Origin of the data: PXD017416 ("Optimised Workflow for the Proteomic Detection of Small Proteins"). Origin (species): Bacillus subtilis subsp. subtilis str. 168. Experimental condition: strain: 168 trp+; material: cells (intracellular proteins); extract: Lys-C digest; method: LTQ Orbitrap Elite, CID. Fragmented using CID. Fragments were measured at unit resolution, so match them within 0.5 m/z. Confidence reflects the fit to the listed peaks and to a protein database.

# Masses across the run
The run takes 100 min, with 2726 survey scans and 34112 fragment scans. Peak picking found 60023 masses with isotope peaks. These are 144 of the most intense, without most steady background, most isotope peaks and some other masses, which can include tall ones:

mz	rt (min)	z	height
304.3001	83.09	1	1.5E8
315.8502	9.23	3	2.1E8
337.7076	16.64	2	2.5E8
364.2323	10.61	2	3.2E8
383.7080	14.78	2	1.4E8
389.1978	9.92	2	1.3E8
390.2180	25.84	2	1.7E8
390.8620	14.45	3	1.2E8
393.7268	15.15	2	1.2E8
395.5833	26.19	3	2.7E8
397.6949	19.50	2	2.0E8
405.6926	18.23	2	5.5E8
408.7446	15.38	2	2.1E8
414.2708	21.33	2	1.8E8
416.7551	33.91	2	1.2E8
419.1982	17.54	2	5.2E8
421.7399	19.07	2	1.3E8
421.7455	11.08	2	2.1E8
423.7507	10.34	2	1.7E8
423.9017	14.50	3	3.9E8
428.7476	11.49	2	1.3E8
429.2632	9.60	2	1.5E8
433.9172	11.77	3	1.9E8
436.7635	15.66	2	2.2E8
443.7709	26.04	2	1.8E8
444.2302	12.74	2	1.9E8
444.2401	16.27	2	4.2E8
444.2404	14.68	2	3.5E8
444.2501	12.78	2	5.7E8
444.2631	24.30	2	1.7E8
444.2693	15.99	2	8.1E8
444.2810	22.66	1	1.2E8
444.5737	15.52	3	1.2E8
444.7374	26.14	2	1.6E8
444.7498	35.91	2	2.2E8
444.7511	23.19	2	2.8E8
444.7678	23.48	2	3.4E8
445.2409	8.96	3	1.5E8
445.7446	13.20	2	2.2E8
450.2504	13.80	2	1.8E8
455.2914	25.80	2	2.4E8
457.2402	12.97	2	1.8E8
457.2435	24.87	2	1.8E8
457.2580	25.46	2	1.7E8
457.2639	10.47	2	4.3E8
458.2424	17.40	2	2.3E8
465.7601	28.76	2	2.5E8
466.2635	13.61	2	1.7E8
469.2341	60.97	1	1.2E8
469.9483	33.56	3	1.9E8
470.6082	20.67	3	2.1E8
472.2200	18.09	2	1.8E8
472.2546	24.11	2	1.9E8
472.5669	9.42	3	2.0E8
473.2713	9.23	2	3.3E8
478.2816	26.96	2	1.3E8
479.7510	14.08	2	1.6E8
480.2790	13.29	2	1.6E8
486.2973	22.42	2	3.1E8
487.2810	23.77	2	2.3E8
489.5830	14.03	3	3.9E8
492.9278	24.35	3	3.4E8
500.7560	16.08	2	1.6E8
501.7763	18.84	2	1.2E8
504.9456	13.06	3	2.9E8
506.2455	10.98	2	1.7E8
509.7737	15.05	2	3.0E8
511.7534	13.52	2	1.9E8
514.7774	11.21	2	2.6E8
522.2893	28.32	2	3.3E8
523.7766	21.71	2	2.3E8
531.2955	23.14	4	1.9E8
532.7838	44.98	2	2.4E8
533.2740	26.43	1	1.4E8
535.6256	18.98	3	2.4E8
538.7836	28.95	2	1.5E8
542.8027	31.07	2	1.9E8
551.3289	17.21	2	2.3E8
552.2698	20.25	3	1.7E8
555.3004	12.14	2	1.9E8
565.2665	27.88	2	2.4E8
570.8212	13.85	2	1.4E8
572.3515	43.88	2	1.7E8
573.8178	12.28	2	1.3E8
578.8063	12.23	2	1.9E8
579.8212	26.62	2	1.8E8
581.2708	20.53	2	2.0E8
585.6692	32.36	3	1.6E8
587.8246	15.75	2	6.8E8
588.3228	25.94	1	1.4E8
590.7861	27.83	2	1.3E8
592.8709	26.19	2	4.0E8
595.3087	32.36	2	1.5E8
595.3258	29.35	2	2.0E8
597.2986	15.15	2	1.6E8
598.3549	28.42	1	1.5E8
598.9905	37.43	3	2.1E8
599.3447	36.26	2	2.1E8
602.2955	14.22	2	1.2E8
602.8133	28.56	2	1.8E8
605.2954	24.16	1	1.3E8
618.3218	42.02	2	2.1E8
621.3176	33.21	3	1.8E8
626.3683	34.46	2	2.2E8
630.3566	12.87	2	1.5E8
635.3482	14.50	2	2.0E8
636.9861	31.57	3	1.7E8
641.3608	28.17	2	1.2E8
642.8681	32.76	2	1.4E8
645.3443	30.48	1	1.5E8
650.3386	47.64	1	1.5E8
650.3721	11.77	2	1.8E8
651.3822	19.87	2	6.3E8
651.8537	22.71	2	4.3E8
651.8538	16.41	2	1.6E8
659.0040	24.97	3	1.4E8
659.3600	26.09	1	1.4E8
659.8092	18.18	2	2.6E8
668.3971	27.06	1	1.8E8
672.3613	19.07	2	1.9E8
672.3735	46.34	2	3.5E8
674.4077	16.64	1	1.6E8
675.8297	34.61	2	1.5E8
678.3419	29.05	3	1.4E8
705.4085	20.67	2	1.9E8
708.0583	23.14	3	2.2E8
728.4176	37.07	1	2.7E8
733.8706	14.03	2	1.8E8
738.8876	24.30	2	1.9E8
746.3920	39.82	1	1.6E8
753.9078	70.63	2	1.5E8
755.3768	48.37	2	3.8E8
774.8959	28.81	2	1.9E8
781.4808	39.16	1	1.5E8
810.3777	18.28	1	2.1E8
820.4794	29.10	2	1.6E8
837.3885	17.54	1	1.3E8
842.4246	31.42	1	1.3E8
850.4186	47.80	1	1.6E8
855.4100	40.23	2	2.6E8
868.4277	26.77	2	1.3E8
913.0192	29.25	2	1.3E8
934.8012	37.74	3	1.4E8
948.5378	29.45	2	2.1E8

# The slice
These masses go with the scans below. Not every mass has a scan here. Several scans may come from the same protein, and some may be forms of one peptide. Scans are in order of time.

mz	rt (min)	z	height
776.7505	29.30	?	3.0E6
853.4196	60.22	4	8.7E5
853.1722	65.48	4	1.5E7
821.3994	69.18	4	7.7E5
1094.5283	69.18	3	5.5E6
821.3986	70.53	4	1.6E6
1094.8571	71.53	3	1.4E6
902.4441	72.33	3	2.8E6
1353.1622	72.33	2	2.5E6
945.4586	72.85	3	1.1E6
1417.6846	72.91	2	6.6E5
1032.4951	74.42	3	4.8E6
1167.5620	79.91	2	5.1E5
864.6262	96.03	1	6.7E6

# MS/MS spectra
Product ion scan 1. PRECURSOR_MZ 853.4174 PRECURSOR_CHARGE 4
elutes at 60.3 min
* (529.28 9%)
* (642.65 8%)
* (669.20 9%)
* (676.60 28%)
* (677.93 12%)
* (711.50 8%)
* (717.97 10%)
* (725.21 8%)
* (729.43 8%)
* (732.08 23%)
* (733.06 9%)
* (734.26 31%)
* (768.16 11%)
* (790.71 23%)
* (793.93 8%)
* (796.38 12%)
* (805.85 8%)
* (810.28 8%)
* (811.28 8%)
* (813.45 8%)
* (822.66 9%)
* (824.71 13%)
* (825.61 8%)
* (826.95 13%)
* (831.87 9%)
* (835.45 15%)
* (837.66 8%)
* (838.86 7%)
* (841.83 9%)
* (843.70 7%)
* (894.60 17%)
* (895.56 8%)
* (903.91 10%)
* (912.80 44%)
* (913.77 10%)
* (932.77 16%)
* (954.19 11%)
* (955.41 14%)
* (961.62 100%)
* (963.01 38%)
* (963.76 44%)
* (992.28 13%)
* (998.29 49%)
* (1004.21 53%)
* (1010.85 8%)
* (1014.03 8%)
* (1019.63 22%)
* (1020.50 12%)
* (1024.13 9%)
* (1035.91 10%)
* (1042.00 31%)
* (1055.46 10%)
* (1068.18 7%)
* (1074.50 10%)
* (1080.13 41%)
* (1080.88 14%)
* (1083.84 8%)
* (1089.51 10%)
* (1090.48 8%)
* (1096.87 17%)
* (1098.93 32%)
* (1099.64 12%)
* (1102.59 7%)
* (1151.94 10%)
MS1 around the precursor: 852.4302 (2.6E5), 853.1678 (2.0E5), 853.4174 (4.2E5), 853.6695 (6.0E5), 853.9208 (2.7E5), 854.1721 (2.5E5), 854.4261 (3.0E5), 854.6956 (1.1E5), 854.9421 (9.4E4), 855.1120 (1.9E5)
Peak annotations:
y(16)^2+: 912.80
y(17)^3+: 642.65
y(19)^2+: 1055.46
y(20)^2+: 1098.93
y(26)^3+: 961.62
y(27)^3+: 1004.21
y(28)^3+: 1042.00
b(5): 529.28
b(7): 729.43
b(15)^2+: 793.93
y(17)^2+ or b(18)-18^2+: 963.76
Likeliest peptide: ATDLQSIQDEISALTDEIDGISN(+0.98)RTEFN(+0.98)GKK [50%] or ATDLQSIQDEISALTDEIDGISNR(+0.98)TEFN(+0.98)GKK [15%] or ATDLQSIQ(+0.98)DEISALTDEIDGISNRTEFN(+0.98)GKK [10%] or ATDLQSIQDEISALTDEIDGISNRTEFN(+0.98)GKK isolated at M+1 [5%]

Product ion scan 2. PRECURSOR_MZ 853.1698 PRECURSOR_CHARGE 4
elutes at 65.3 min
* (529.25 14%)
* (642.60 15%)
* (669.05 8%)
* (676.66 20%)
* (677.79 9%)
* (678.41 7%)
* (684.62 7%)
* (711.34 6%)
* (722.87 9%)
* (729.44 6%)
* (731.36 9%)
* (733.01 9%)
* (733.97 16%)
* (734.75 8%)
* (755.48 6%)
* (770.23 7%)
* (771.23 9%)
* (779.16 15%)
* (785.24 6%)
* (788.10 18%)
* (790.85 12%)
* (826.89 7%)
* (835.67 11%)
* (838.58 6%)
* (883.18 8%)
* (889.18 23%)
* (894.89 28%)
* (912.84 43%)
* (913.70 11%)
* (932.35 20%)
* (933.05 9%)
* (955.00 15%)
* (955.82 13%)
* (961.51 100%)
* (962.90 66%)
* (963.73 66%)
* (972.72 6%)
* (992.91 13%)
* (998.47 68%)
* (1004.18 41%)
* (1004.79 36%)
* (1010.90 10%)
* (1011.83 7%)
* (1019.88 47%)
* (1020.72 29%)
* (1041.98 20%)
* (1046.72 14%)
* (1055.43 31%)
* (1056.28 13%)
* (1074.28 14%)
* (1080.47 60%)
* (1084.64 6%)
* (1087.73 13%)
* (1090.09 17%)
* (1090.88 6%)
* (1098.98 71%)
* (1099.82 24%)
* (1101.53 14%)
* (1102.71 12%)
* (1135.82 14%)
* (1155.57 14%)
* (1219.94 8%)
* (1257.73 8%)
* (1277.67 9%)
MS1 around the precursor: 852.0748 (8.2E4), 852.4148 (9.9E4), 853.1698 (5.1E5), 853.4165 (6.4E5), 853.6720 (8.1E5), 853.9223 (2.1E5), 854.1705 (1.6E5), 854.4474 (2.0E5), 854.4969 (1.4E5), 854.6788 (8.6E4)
Peak annotations:
y(13)^2+: 733.97
y(16)^2+: 912.84
y(17)^2+: 962.90
y(18)^2+: 1019.88
y(19)^2+: 1055.43
y(20)^2+: 1098.98
y(20)^3+: 733.01
y(21)^2+: 1155.57
y(22)^2+: 1219.94
y(25)^3+: 932.35
y(26)^3+: 961.51
y(27)^3+: 1004.18
b(5): 529.25
b(7): 729.44
b(10): 1101.53
b(7)-18: 711.34
b(10) iso1: 1102.71
Likeliest peptide: ATDLQSIQDEISALTDEIDGISNRTEFN(+0.98)GKK [75%] or ATDLQSIQDEISALTDEIDGISN(+0.98)RTEFNGKK [20%]
The site of the modification is ambiguous.

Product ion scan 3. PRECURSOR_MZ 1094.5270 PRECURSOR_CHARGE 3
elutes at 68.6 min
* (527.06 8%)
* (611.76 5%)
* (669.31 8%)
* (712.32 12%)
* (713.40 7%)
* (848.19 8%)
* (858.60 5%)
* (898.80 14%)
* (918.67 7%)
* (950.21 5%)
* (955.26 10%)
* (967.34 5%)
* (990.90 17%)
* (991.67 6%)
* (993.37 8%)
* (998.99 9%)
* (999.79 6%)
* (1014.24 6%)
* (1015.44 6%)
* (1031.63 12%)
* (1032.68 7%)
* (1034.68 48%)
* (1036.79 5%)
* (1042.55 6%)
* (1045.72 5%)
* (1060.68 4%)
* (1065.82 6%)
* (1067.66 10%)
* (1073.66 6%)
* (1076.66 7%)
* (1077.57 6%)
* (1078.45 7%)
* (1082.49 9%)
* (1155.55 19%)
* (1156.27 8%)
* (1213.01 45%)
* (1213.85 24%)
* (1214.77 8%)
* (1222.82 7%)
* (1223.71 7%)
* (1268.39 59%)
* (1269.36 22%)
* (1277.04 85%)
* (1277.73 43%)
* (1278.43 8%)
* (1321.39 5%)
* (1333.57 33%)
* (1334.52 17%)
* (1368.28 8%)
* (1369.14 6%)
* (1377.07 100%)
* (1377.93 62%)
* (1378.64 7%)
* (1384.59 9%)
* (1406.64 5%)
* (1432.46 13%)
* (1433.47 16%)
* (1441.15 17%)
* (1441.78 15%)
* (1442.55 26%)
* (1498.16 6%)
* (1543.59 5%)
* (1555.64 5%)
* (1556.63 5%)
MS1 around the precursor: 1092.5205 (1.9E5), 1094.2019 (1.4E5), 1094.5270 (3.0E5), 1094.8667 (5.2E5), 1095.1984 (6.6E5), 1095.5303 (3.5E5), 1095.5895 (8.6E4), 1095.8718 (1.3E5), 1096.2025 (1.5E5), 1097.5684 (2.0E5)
Peak annotations:
y(11): 1223.71
y(16)^2+: 898.80
y(18)^2+: 990.90
y(19)^2+: 1034.68
y(21)^2+: 1155.55
y(22)^2+: 1213.01
y(23)^2+: 1277.04
y(24)^2+: 1333.57
y(25)^2+: 1377.07
y(26)^2+: 1441.15
y(27)^3+: 998.99
y(26)-18^2+: 1432.46
b(7)-17: 712.32
y(20)-17^2+ or y(20)-18^2+: 1082.49
b(7)-17 iso1: 713.40
Likeliest peptide: ATDLQSIQDEISALTDEIDGISNRTEFN(+0.98)GK [75%] or ATDLQSIQDEISALTDEIDGISN(+0.98)RTEFNGK [15%]
The site of the modification is ambiguous.

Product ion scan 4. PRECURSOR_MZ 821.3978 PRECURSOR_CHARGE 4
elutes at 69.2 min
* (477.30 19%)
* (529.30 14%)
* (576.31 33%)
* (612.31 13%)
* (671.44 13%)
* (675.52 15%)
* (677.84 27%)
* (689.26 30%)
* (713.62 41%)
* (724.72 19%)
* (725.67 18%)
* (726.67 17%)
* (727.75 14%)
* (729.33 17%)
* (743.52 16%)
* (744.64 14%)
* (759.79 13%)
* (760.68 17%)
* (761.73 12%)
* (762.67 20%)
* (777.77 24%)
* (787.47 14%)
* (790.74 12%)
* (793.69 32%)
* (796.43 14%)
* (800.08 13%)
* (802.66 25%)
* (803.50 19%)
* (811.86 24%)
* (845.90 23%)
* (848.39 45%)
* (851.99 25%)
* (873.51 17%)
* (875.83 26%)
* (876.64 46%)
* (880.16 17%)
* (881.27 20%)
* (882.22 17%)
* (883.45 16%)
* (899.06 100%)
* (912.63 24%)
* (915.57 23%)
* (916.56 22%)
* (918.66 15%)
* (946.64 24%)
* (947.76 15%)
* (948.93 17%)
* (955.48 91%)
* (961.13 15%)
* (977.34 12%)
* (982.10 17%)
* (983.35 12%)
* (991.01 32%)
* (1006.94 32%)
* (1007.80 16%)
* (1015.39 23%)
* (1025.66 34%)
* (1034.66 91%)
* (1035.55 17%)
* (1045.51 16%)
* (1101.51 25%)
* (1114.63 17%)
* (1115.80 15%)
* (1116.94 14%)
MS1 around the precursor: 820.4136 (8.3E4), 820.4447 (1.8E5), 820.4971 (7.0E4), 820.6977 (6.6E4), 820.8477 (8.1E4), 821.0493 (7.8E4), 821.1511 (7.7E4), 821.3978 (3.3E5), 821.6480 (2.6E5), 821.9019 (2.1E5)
Peak annotations:
y(15)^2+: 848.39
y(16)^2+: 899.06
y(17)^2+: 955.48
y(18)^2+: 991.01
y(19)^2+: 1034.66
b(5): 529.30
b(7): 729.33
b(10): 1101.51
b(15)^2+: 793.69
Likeliest peptide: ATDLQSIQDEISALTDEIDGISNRTEFN(+0.98)GK isolated at M+1 [55%] or ATDLQSIQDEISALTDEIDGISN(+0.98)RTEFNGK isolated at M+1 [15%]

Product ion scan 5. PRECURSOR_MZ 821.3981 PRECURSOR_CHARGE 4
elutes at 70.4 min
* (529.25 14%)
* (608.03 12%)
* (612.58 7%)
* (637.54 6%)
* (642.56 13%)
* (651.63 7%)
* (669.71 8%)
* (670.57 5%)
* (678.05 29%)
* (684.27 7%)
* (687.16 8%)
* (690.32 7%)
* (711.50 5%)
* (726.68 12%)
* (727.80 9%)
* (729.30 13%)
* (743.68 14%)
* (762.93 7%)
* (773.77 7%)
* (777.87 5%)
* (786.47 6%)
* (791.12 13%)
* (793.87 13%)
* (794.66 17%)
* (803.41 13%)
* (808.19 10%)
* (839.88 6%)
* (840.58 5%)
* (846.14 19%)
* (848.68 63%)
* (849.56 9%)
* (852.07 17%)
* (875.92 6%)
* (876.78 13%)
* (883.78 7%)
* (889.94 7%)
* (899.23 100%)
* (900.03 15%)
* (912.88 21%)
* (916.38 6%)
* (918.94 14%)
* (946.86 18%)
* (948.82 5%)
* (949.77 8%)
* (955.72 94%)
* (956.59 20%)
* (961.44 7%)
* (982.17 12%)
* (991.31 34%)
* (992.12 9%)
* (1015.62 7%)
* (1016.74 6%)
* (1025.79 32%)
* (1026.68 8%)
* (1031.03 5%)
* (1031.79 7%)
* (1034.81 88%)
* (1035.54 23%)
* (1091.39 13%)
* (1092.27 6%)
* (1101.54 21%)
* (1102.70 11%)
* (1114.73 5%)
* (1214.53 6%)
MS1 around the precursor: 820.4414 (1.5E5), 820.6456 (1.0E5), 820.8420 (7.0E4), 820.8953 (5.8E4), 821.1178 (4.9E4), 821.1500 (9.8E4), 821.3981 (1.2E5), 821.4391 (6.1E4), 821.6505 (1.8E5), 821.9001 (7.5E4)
Peak annotations:
y(14)^2+: 791.12
y(15)^2+: 848.68
y(16)^2+: 899.23
y(17)^2+: 955.72
y(18)^2+: 991.31
y(19)^2+: 1034.81
y(20)^2+: 1091.39
b(5): 529.25
b(7): 729.30
b(10): 1101.54
b(11): 1214.53
b(15)^2+: 793.87
y(9)-18: 1035.54
b(10) iso1: 1102.70
Likeliest peptide: ATDLQSIQDEISALTDEIDGISNRTEFN(+0.98)GK isolated at M+1 [85%]

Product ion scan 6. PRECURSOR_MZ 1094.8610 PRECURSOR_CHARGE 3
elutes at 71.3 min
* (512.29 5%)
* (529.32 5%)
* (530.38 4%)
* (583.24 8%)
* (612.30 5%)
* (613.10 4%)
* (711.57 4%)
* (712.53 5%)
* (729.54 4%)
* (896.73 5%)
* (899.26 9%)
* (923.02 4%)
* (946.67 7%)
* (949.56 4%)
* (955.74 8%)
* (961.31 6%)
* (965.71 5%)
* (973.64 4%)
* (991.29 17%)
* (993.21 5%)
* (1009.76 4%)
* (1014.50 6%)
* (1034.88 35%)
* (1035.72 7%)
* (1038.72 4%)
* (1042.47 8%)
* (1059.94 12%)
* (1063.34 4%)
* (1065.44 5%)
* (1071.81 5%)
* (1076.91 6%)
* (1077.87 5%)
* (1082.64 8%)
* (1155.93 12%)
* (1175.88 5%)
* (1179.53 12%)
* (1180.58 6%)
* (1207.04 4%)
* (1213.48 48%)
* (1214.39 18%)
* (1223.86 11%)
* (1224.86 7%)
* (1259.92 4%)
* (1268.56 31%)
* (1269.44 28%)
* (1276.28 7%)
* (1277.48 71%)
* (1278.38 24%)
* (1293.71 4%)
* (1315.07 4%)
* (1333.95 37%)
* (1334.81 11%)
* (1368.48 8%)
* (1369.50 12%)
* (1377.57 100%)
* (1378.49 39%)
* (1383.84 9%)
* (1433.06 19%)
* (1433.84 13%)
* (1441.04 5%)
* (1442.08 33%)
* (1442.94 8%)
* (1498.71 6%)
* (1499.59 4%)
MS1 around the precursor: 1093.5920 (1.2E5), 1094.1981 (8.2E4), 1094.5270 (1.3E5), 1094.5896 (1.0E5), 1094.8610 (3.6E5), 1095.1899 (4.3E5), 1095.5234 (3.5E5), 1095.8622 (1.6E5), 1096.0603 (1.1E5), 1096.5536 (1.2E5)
Peak annotations:
y(16)^2+: 899.26
y(18)^2+: 991.29
y(19)^2+: 1034.88
y(21)^2+: 1155.93
y(22)^2+: 1213.48
y(23)^2+: 1277.48
y(24)^2+: 1333.95
y(25)^2+: 1377.57
y(26)^2+: 1442.08
b(5): 529.32
b(7): 729.54
y(23)-18^2+: 1268.56
b(5)-17: 512.29
y(26)-18^2+ or y(26)-17^2+: 1433.06
Likeliest peptide: ATDLQSIQDEISALTDEIDGISN(+0.98)RTEFN(+0.98)GK [35%] or ATDLQSIQDEISALTDEIDGISNRTEFN(+0.98)GK isolated at M+1 [20%]
A deamidated peptide is hard to tell from a heavier isotope of the unmodified one.

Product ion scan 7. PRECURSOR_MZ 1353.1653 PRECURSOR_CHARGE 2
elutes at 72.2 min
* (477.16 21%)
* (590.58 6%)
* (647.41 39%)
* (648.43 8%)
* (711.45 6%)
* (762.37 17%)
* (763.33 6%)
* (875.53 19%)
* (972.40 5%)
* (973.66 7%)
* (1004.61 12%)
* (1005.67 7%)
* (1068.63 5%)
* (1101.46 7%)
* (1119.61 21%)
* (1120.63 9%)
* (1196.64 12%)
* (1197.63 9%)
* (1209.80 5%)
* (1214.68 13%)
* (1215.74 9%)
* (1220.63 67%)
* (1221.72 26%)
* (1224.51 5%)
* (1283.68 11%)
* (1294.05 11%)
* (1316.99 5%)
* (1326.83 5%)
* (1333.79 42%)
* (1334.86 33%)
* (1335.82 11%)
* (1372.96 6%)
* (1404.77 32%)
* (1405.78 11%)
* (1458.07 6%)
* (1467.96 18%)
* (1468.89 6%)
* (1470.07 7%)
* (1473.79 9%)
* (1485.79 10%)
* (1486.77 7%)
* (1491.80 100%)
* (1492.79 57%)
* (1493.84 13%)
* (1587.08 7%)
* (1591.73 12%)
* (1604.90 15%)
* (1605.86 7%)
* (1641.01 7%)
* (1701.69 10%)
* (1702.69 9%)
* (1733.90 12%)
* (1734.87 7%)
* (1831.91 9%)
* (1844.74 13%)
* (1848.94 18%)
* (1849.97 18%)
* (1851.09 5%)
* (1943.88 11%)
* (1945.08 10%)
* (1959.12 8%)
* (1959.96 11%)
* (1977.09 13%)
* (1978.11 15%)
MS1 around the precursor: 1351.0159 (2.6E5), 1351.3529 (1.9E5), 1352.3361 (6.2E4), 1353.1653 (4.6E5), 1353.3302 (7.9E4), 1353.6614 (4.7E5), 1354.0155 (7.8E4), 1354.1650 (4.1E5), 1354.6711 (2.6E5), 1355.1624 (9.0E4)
Peak annotations:
y(5): 590.58
y(6): 647.41
y(7): 762.37
y(8): 875.53
y(9): 1004.61
y(10): 1119.61
y(11): 1220.63
y(12): 1333.79
y(13): 1404.77
y(14): 1491.80
y(15): 1604.90
y(16): 1733.90
y(17): 1848.94
y(18): 1977.09
y(22)^2+: 1209.80
b(9): 972.40
b(11): 1214.68
b(14): 1485.79
b(18): 1943.88
y(14)-18: 1473.79
y(17)-17: 1831.91
y(18)-18: 1959.12
y(18)-17: 1959.96
b(7)-18: 711.45
b(11)-18: 1196.64
b(12)-18: 1283.68
y(6) iso1: 648.43
y(7) iso1: 763.33
y(9) iso1: 1005.67
y(10) iso1: 1120.63
b(11) iso1: 1215.74
y(11) iso1: 1221.72
y(12) iso1: 1334.86
y(13) iso1: 1405.78
b(14) iso1: 1486.77
y(14) iso1: 1492.79
y(15) iso1: 1605.86
y(16) iso1: 1734.87
y(17) iso1: 1849.97
b(18) iso1: 1945.08
y(18) iso1: 1978.11
Likeliest peptide: ATDLQSIQDEISALTDEIDGISNRT [99%]

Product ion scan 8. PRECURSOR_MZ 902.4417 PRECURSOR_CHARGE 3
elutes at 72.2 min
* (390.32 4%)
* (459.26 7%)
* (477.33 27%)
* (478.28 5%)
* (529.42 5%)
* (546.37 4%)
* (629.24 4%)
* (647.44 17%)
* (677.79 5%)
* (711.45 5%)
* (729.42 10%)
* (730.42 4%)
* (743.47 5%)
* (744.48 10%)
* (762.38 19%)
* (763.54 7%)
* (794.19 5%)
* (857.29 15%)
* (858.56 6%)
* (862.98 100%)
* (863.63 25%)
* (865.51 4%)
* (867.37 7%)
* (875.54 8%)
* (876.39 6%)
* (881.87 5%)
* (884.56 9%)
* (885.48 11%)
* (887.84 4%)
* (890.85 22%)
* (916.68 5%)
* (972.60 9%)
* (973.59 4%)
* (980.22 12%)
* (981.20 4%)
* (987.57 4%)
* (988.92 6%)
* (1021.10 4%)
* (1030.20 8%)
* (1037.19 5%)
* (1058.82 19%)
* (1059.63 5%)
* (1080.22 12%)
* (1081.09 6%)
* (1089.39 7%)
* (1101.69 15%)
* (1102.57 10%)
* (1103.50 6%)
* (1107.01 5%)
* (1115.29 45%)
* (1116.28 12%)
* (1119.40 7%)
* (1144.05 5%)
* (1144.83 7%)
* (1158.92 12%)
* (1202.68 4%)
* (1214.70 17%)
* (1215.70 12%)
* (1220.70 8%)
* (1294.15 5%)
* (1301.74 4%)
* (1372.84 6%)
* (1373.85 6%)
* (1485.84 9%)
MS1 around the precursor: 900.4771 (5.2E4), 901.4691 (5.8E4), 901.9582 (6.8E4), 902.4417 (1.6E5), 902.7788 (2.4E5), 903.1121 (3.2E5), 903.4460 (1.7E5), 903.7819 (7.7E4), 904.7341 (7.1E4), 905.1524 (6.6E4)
Same neutral mass as scan 7, at another charge and at about the same time. The peaks in common include scan 7's b(11), b(14), y(6), y(7), y(8) and y(11).
Peak annotations:
y(3): 390.32
y(4): 477.33
y(6): 647.44
y(7): 762.38
y(8): 875.54
y(11): 1220.70
b(5): 529.42
b(7): 729.42
b(10): 1101.69
b(11): 1214.70
b(12): 1301.74
b(13): 1372.84
b(14): 1485.84
b(14)^2+: 743.47
b(19)^2+: 1030.20
b(20)^2+: 1058.82
b(21)^2+: 1115.29
b(22)^2+: 1158.92
y(4)-18: 459.26
y(7)-18: 744.48
y(9)-17: 987.57
y(11)-18: 1202.68
y(18)-18^2+: 980.22
y(20)-18^2+: 1080.22
b(7)-18: 711.45
b(19)-18^2+: 1021.10
b(9) or b(18)^2+: 972.60
y(4) iso1: 478.28
b(7) iso1: 730.42
y(7) iso1: 763.54
Likeliest peptide: ATDLQSIQDEISALTDEIDGISNRT [99%]

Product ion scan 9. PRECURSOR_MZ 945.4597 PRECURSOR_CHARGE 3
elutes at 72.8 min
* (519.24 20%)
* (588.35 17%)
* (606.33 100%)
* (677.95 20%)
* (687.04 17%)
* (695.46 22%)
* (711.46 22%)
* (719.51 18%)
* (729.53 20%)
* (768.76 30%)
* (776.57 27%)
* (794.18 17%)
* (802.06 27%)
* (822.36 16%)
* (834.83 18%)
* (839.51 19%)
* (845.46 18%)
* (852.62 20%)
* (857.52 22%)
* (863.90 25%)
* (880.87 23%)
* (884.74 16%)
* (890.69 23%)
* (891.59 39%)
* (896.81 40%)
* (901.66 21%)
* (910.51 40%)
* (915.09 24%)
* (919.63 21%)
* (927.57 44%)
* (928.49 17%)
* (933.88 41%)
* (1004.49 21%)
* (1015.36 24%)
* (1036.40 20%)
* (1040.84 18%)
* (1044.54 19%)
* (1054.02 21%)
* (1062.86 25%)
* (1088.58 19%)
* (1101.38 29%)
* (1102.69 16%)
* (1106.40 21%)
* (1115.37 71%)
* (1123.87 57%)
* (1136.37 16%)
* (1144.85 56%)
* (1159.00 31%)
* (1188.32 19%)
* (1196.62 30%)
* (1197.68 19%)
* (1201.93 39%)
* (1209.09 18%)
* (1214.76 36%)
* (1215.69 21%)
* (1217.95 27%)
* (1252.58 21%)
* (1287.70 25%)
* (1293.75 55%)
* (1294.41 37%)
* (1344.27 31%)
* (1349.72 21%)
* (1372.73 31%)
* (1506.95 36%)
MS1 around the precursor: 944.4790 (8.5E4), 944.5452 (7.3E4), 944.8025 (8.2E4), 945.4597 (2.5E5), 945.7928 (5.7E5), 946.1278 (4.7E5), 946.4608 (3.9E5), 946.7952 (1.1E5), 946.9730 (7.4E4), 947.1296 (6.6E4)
Relative to scan 7, this peptide measures about 129.04 Da heavier. Recurring here: scan 7's b(11). Shifted by that mass: that scan's y(5) to 719.51 (y(6) here), y(6) to 776.57 (y(7) here), y(7) to 891.59 (y(8) here), y(8) to 1004.49 (y(9) here), y(11) to 1349.72 (y(12) here).
Peak annotations:
y(4): 519.24
y(5): 606.33
y(6): 719.51
y(7): 776.57
y(8): 891.59
y(9): 1004.49
y(12): 1349.72
y(22)^2+: 1217.95
b(7): 729.53
b(8): 857.52
b(11): 1214.76
b(13): 1372.73
b(13)^2+: 687.04
b(15)^2+: 794.18
b(21)^2+: 1115.37
b(22)^2+: 1159.00
b(24)^2+: 1293.75
b(25)^2+: 1344.27
b(7)-18: 711.46
b(8)-18: 839.51
b(11)-18: 1196.62
b(13)-18^2+: 677.95
y(5)-18 or a(6): 588.35
Likeliest peptide: ATDLQSIQDEISALTDEIDGISNRTE [99%]

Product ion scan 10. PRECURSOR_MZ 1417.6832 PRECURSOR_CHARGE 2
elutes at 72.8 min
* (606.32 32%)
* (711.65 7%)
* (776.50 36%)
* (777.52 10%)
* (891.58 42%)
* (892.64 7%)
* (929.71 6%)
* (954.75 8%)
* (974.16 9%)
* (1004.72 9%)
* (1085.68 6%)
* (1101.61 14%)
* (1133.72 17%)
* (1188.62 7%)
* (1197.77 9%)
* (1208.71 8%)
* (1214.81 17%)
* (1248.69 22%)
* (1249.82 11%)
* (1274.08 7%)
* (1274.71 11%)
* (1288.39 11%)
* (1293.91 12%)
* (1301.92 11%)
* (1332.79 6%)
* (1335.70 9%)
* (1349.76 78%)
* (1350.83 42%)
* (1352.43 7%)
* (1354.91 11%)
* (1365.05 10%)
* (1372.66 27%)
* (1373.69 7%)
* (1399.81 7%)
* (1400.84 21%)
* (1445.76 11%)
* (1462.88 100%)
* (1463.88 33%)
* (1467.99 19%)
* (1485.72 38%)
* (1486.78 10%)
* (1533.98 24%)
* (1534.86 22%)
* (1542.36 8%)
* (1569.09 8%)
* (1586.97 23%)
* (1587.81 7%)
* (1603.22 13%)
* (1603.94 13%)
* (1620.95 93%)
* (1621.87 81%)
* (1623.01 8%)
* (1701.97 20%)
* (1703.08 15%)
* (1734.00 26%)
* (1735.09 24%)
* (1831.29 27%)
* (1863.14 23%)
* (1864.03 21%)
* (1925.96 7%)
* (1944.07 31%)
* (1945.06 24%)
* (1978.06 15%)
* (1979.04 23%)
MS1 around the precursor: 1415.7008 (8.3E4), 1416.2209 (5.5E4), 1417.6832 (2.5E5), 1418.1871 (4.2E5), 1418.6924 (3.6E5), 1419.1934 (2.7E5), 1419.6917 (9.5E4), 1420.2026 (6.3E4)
Same neutral mass as scan 9, in a different charge state and at about the same time. The peaks in common include that scan's b(11), b(13), b(24)^2+, y(5), y(7), y(8), y(9) and y(12).
Peak annotations:
y(5): 606.32
y(7): 776.50
y(8): 891.58
y(9): 1004.72
y(10): 1133.72
y(11): 1248.69
y(12): 1349.76
y(13): 1462.88
y(14): 1533.98
y(15): 1620.95
y(16): 1734.00
y(17): 1863.14
y(18): 1978.06
y(23)^2+: 1274.08
b(10): 1101.61
b(11): 1214.81
b(12): 1301.92
b(13): 1372.66
b(14): 1485.72
b(15): 1586.97
b(16): 1701.97
b(18): 1944.07
b(24)^2+: 1293.91
y(12)-17: 1332.79
y(13)-17: 1445.76
y(15)-17: 1603.94
y(22)-18^2+: 1208.71
b(7)-18: 711.65
b(9)-18: 954.75
b(11)-17: 1197.77
b(18)-18: 1925.96
y(7) iso1: 777.52
y(8) iso1: 892.64
y(11) iso1: 1249.82
y(12) iso1: 1350.83
b(13) iso1: 1373.69
y(13) iso1: 1463.88
b(14) iso1: 1486.78
y(14) iso1: 1534.86
b(15) iso1: 1587.81
y(15) iso1: 1621.87
b(16) iso1: 1703.08
y(16) iso1: 1735.09
y(17) iso1: 1864.03
b(18) iso1: 1945.06
Likeliest peptide: ATDLQSIQDEISALTDEIDGISNRTE [99%]

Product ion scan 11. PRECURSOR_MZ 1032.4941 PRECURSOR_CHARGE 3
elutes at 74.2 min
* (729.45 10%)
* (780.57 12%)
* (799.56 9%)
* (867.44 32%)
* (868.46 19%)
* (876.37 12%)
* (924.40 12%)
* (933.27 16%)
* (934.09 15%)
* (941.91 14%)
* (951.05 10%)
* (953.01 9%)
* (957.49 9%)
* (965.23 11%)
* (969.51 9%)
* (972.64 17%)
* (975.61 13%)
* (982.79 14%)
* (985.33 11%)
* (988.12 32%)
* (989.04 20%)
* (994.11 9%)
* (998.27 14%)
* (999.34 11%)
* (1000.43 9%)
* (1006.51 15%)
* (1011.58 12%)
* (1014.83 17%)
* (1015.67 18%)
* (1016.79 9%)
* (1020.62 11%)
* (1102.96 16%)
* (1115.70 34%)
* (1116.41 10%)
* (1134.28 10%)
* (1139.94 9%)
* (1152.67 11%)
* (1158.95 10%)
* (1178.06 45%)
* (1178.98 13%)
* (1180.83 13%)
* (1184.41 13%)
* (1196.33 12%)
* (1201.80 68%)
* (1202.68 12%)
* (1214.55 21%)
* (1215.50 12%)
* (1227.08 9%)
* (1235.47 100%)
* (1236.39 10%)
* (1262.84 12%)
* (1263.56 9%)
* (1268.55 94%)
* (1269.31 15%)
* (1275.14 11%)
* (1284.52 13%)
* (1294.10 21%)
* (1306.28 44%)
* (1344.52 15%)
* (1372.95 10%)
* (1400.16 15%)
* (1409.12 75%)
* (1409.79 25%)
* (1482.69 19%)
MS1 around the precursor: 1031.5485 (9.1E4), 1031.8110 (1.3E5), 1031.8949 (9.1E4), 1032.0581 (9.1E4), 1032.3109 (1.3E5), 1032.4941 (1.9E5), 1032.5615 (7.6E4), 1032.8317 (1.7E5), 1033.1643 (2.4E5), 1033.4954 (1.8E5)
Relative to scan 9, this peptide measures about 261.10 Da heavier. Recurring here: that scan's b(7) and b(11). Moved by the same mass: scan 9's y(4) to 780.57 (y(6) here), y(5) to 867.44 (y(7) here), y(8) to 1152.67 (y(10) here).
Peak annotations:
y(6): 780.57
y(7): 867.44
y(10): 1152.67
y(18)^2+: 998.27
y(21)^2+: 1184.41
b(7): 729.45
b(11): 1214.55
b(26)^2+: 1409.12
b(18)^2+ or b(9): 972.64
y(7) iso1: 868.46
b(11) iso1: 1215.50
Likeliest peptide: ATDLQSIQDEISALTDEIDGISNRTEFN [65%]

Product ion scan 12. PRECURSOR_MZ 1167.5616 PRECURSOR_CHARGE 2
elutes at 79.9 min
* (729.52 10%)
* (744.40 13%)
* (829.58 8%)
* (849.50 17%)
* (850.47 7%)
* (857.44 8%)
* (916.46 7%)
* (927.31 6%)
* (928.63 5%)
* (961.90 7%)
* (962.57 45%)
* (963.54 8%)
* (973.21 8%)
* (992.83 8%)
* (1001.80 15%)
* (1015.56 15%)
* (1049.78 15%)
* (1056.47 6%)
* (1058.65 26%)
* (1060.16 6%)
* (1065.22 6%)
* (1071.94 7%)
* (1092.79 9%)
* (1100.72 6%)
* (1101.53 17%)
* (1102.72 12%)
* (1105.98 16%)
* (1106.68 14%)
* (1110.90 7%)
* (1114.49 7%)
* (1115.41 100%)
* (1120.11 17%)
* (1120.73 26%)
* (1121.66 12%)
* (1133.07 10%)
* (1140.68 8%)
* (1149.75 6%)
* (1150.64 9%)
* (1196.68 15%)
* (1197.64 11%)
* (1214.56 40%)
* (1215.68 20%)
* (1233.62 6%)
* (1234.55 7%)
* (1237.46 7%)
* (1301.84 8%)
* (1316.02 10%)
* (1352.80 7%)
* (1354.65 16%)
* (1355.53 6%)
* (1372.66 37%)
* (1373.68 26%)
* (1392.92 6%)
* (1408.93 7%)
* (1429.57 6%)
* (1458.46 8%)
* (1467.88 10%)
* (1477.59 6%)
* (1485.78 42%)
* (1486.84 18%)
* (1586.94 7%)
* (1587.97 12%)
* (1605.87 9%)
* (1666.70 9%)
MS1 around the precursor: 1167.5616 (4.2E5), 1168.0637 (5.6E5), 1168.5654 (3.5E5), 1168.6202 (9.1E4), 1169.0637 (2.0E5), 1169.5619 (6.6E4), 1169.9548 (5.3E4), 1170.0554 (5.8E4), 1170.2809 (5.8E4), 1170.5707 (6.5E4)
Compared with scan 8, the neutral mass is about 371.19 Da lighter. The peaks in common include scan 8's b(7), b(10), b(11), b(12), b(13) and b(14). Moved by the same mass: that scan's y(11) to 849.50 (y(8) here).
Peak annotations:
y(8): 849.50
y(9): 962.57
y(11): 1120.73
y(12): 1233.62
y(14): 1477.59
y(15): 1605.87
b(7): 729.52
b(8): 857.44
b(10): 1101.53
b(11): 1214.56
b(12): 1301.84
b(13): 1372.66
b(14): 1485.78
b(15): 1586.94
y(10)-18: 1015.56
b(11)-18: 1196.68
b(13)-18: 1354.65
b(14)-18: 1467.88
a(8): 829.58
y(8) iso1: 850.47
y(9) iso1: 963.54
b(10) iso1: 1102.72
y(11) iso1: 1121.66
b(11)-18 iso1: 1197.64
b(11) iso1: 1215.68
b(13) iso1: 1373.68
b(14) iso1: 1486.84
Likeliest peptide: ATDLQSIQDEISALTDEIDGIS [90%]

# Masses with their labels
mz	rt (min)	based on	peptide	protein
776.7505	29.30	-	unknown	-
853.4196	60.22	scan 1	ATDLQSIQDEISALTDEIDGISN(+0.98)RTEFN(+0.98)GKK (uncertain)	hag, if the peptide is right
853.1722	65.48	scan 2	ATDLQSIQDEISALTDEIDGISNRTEFN(+0.98)GKK (site uncertain)	hag
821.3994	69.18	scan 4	ATDLQSIQDEISALTDEIDGISNRTEFN(+0.98)GK isolated at M+1 (uncertain)	hag, if the peptide is right
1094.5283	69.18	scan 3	ATDLQSIQDEISALTDEIDGISNRTEFN(+0.98)GK (site uncertain)	hag
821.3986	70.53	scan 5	ATDLQSIQDEISALTDEIDGISNRTEFN(+0.98)GK isolated at M+1	hag
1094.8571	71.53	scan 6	ATDLQSIQDEISALTDEIDGISN(+0.98)RTEFN(+0.98)GK (only a guess)	hag, if the peptide is right
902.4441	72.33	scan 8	ATDLQSIQDEISALTDEIDGISNRT	hag
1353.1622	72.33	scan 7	ATDLQSIQDEISALTDEIDGISNRT	hag
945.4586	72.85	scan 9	ATDLQSIQDEISALTDEIDGISNRTE	hag
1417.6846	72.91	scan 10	ATDLQSIQDEISALTDEIDGISNRTE	hag
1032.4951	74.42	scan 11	ATDLQSIQDEISALTDEIDGISNRTEFN (uncertain)	hag, if the peptide is right
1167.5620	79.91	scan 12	ATDLQSIQDEISALTDEIDGIS	hag
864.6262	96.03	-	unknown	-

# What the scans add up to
- Scans 2, 3, 5, 7, 8, 9, 10 and 12: 5 peptides of Flagellin (hag, P02968). These scans cover residues 106-136 of its 304 residues. Scans 1, 4, 6 and 11 may belong here too.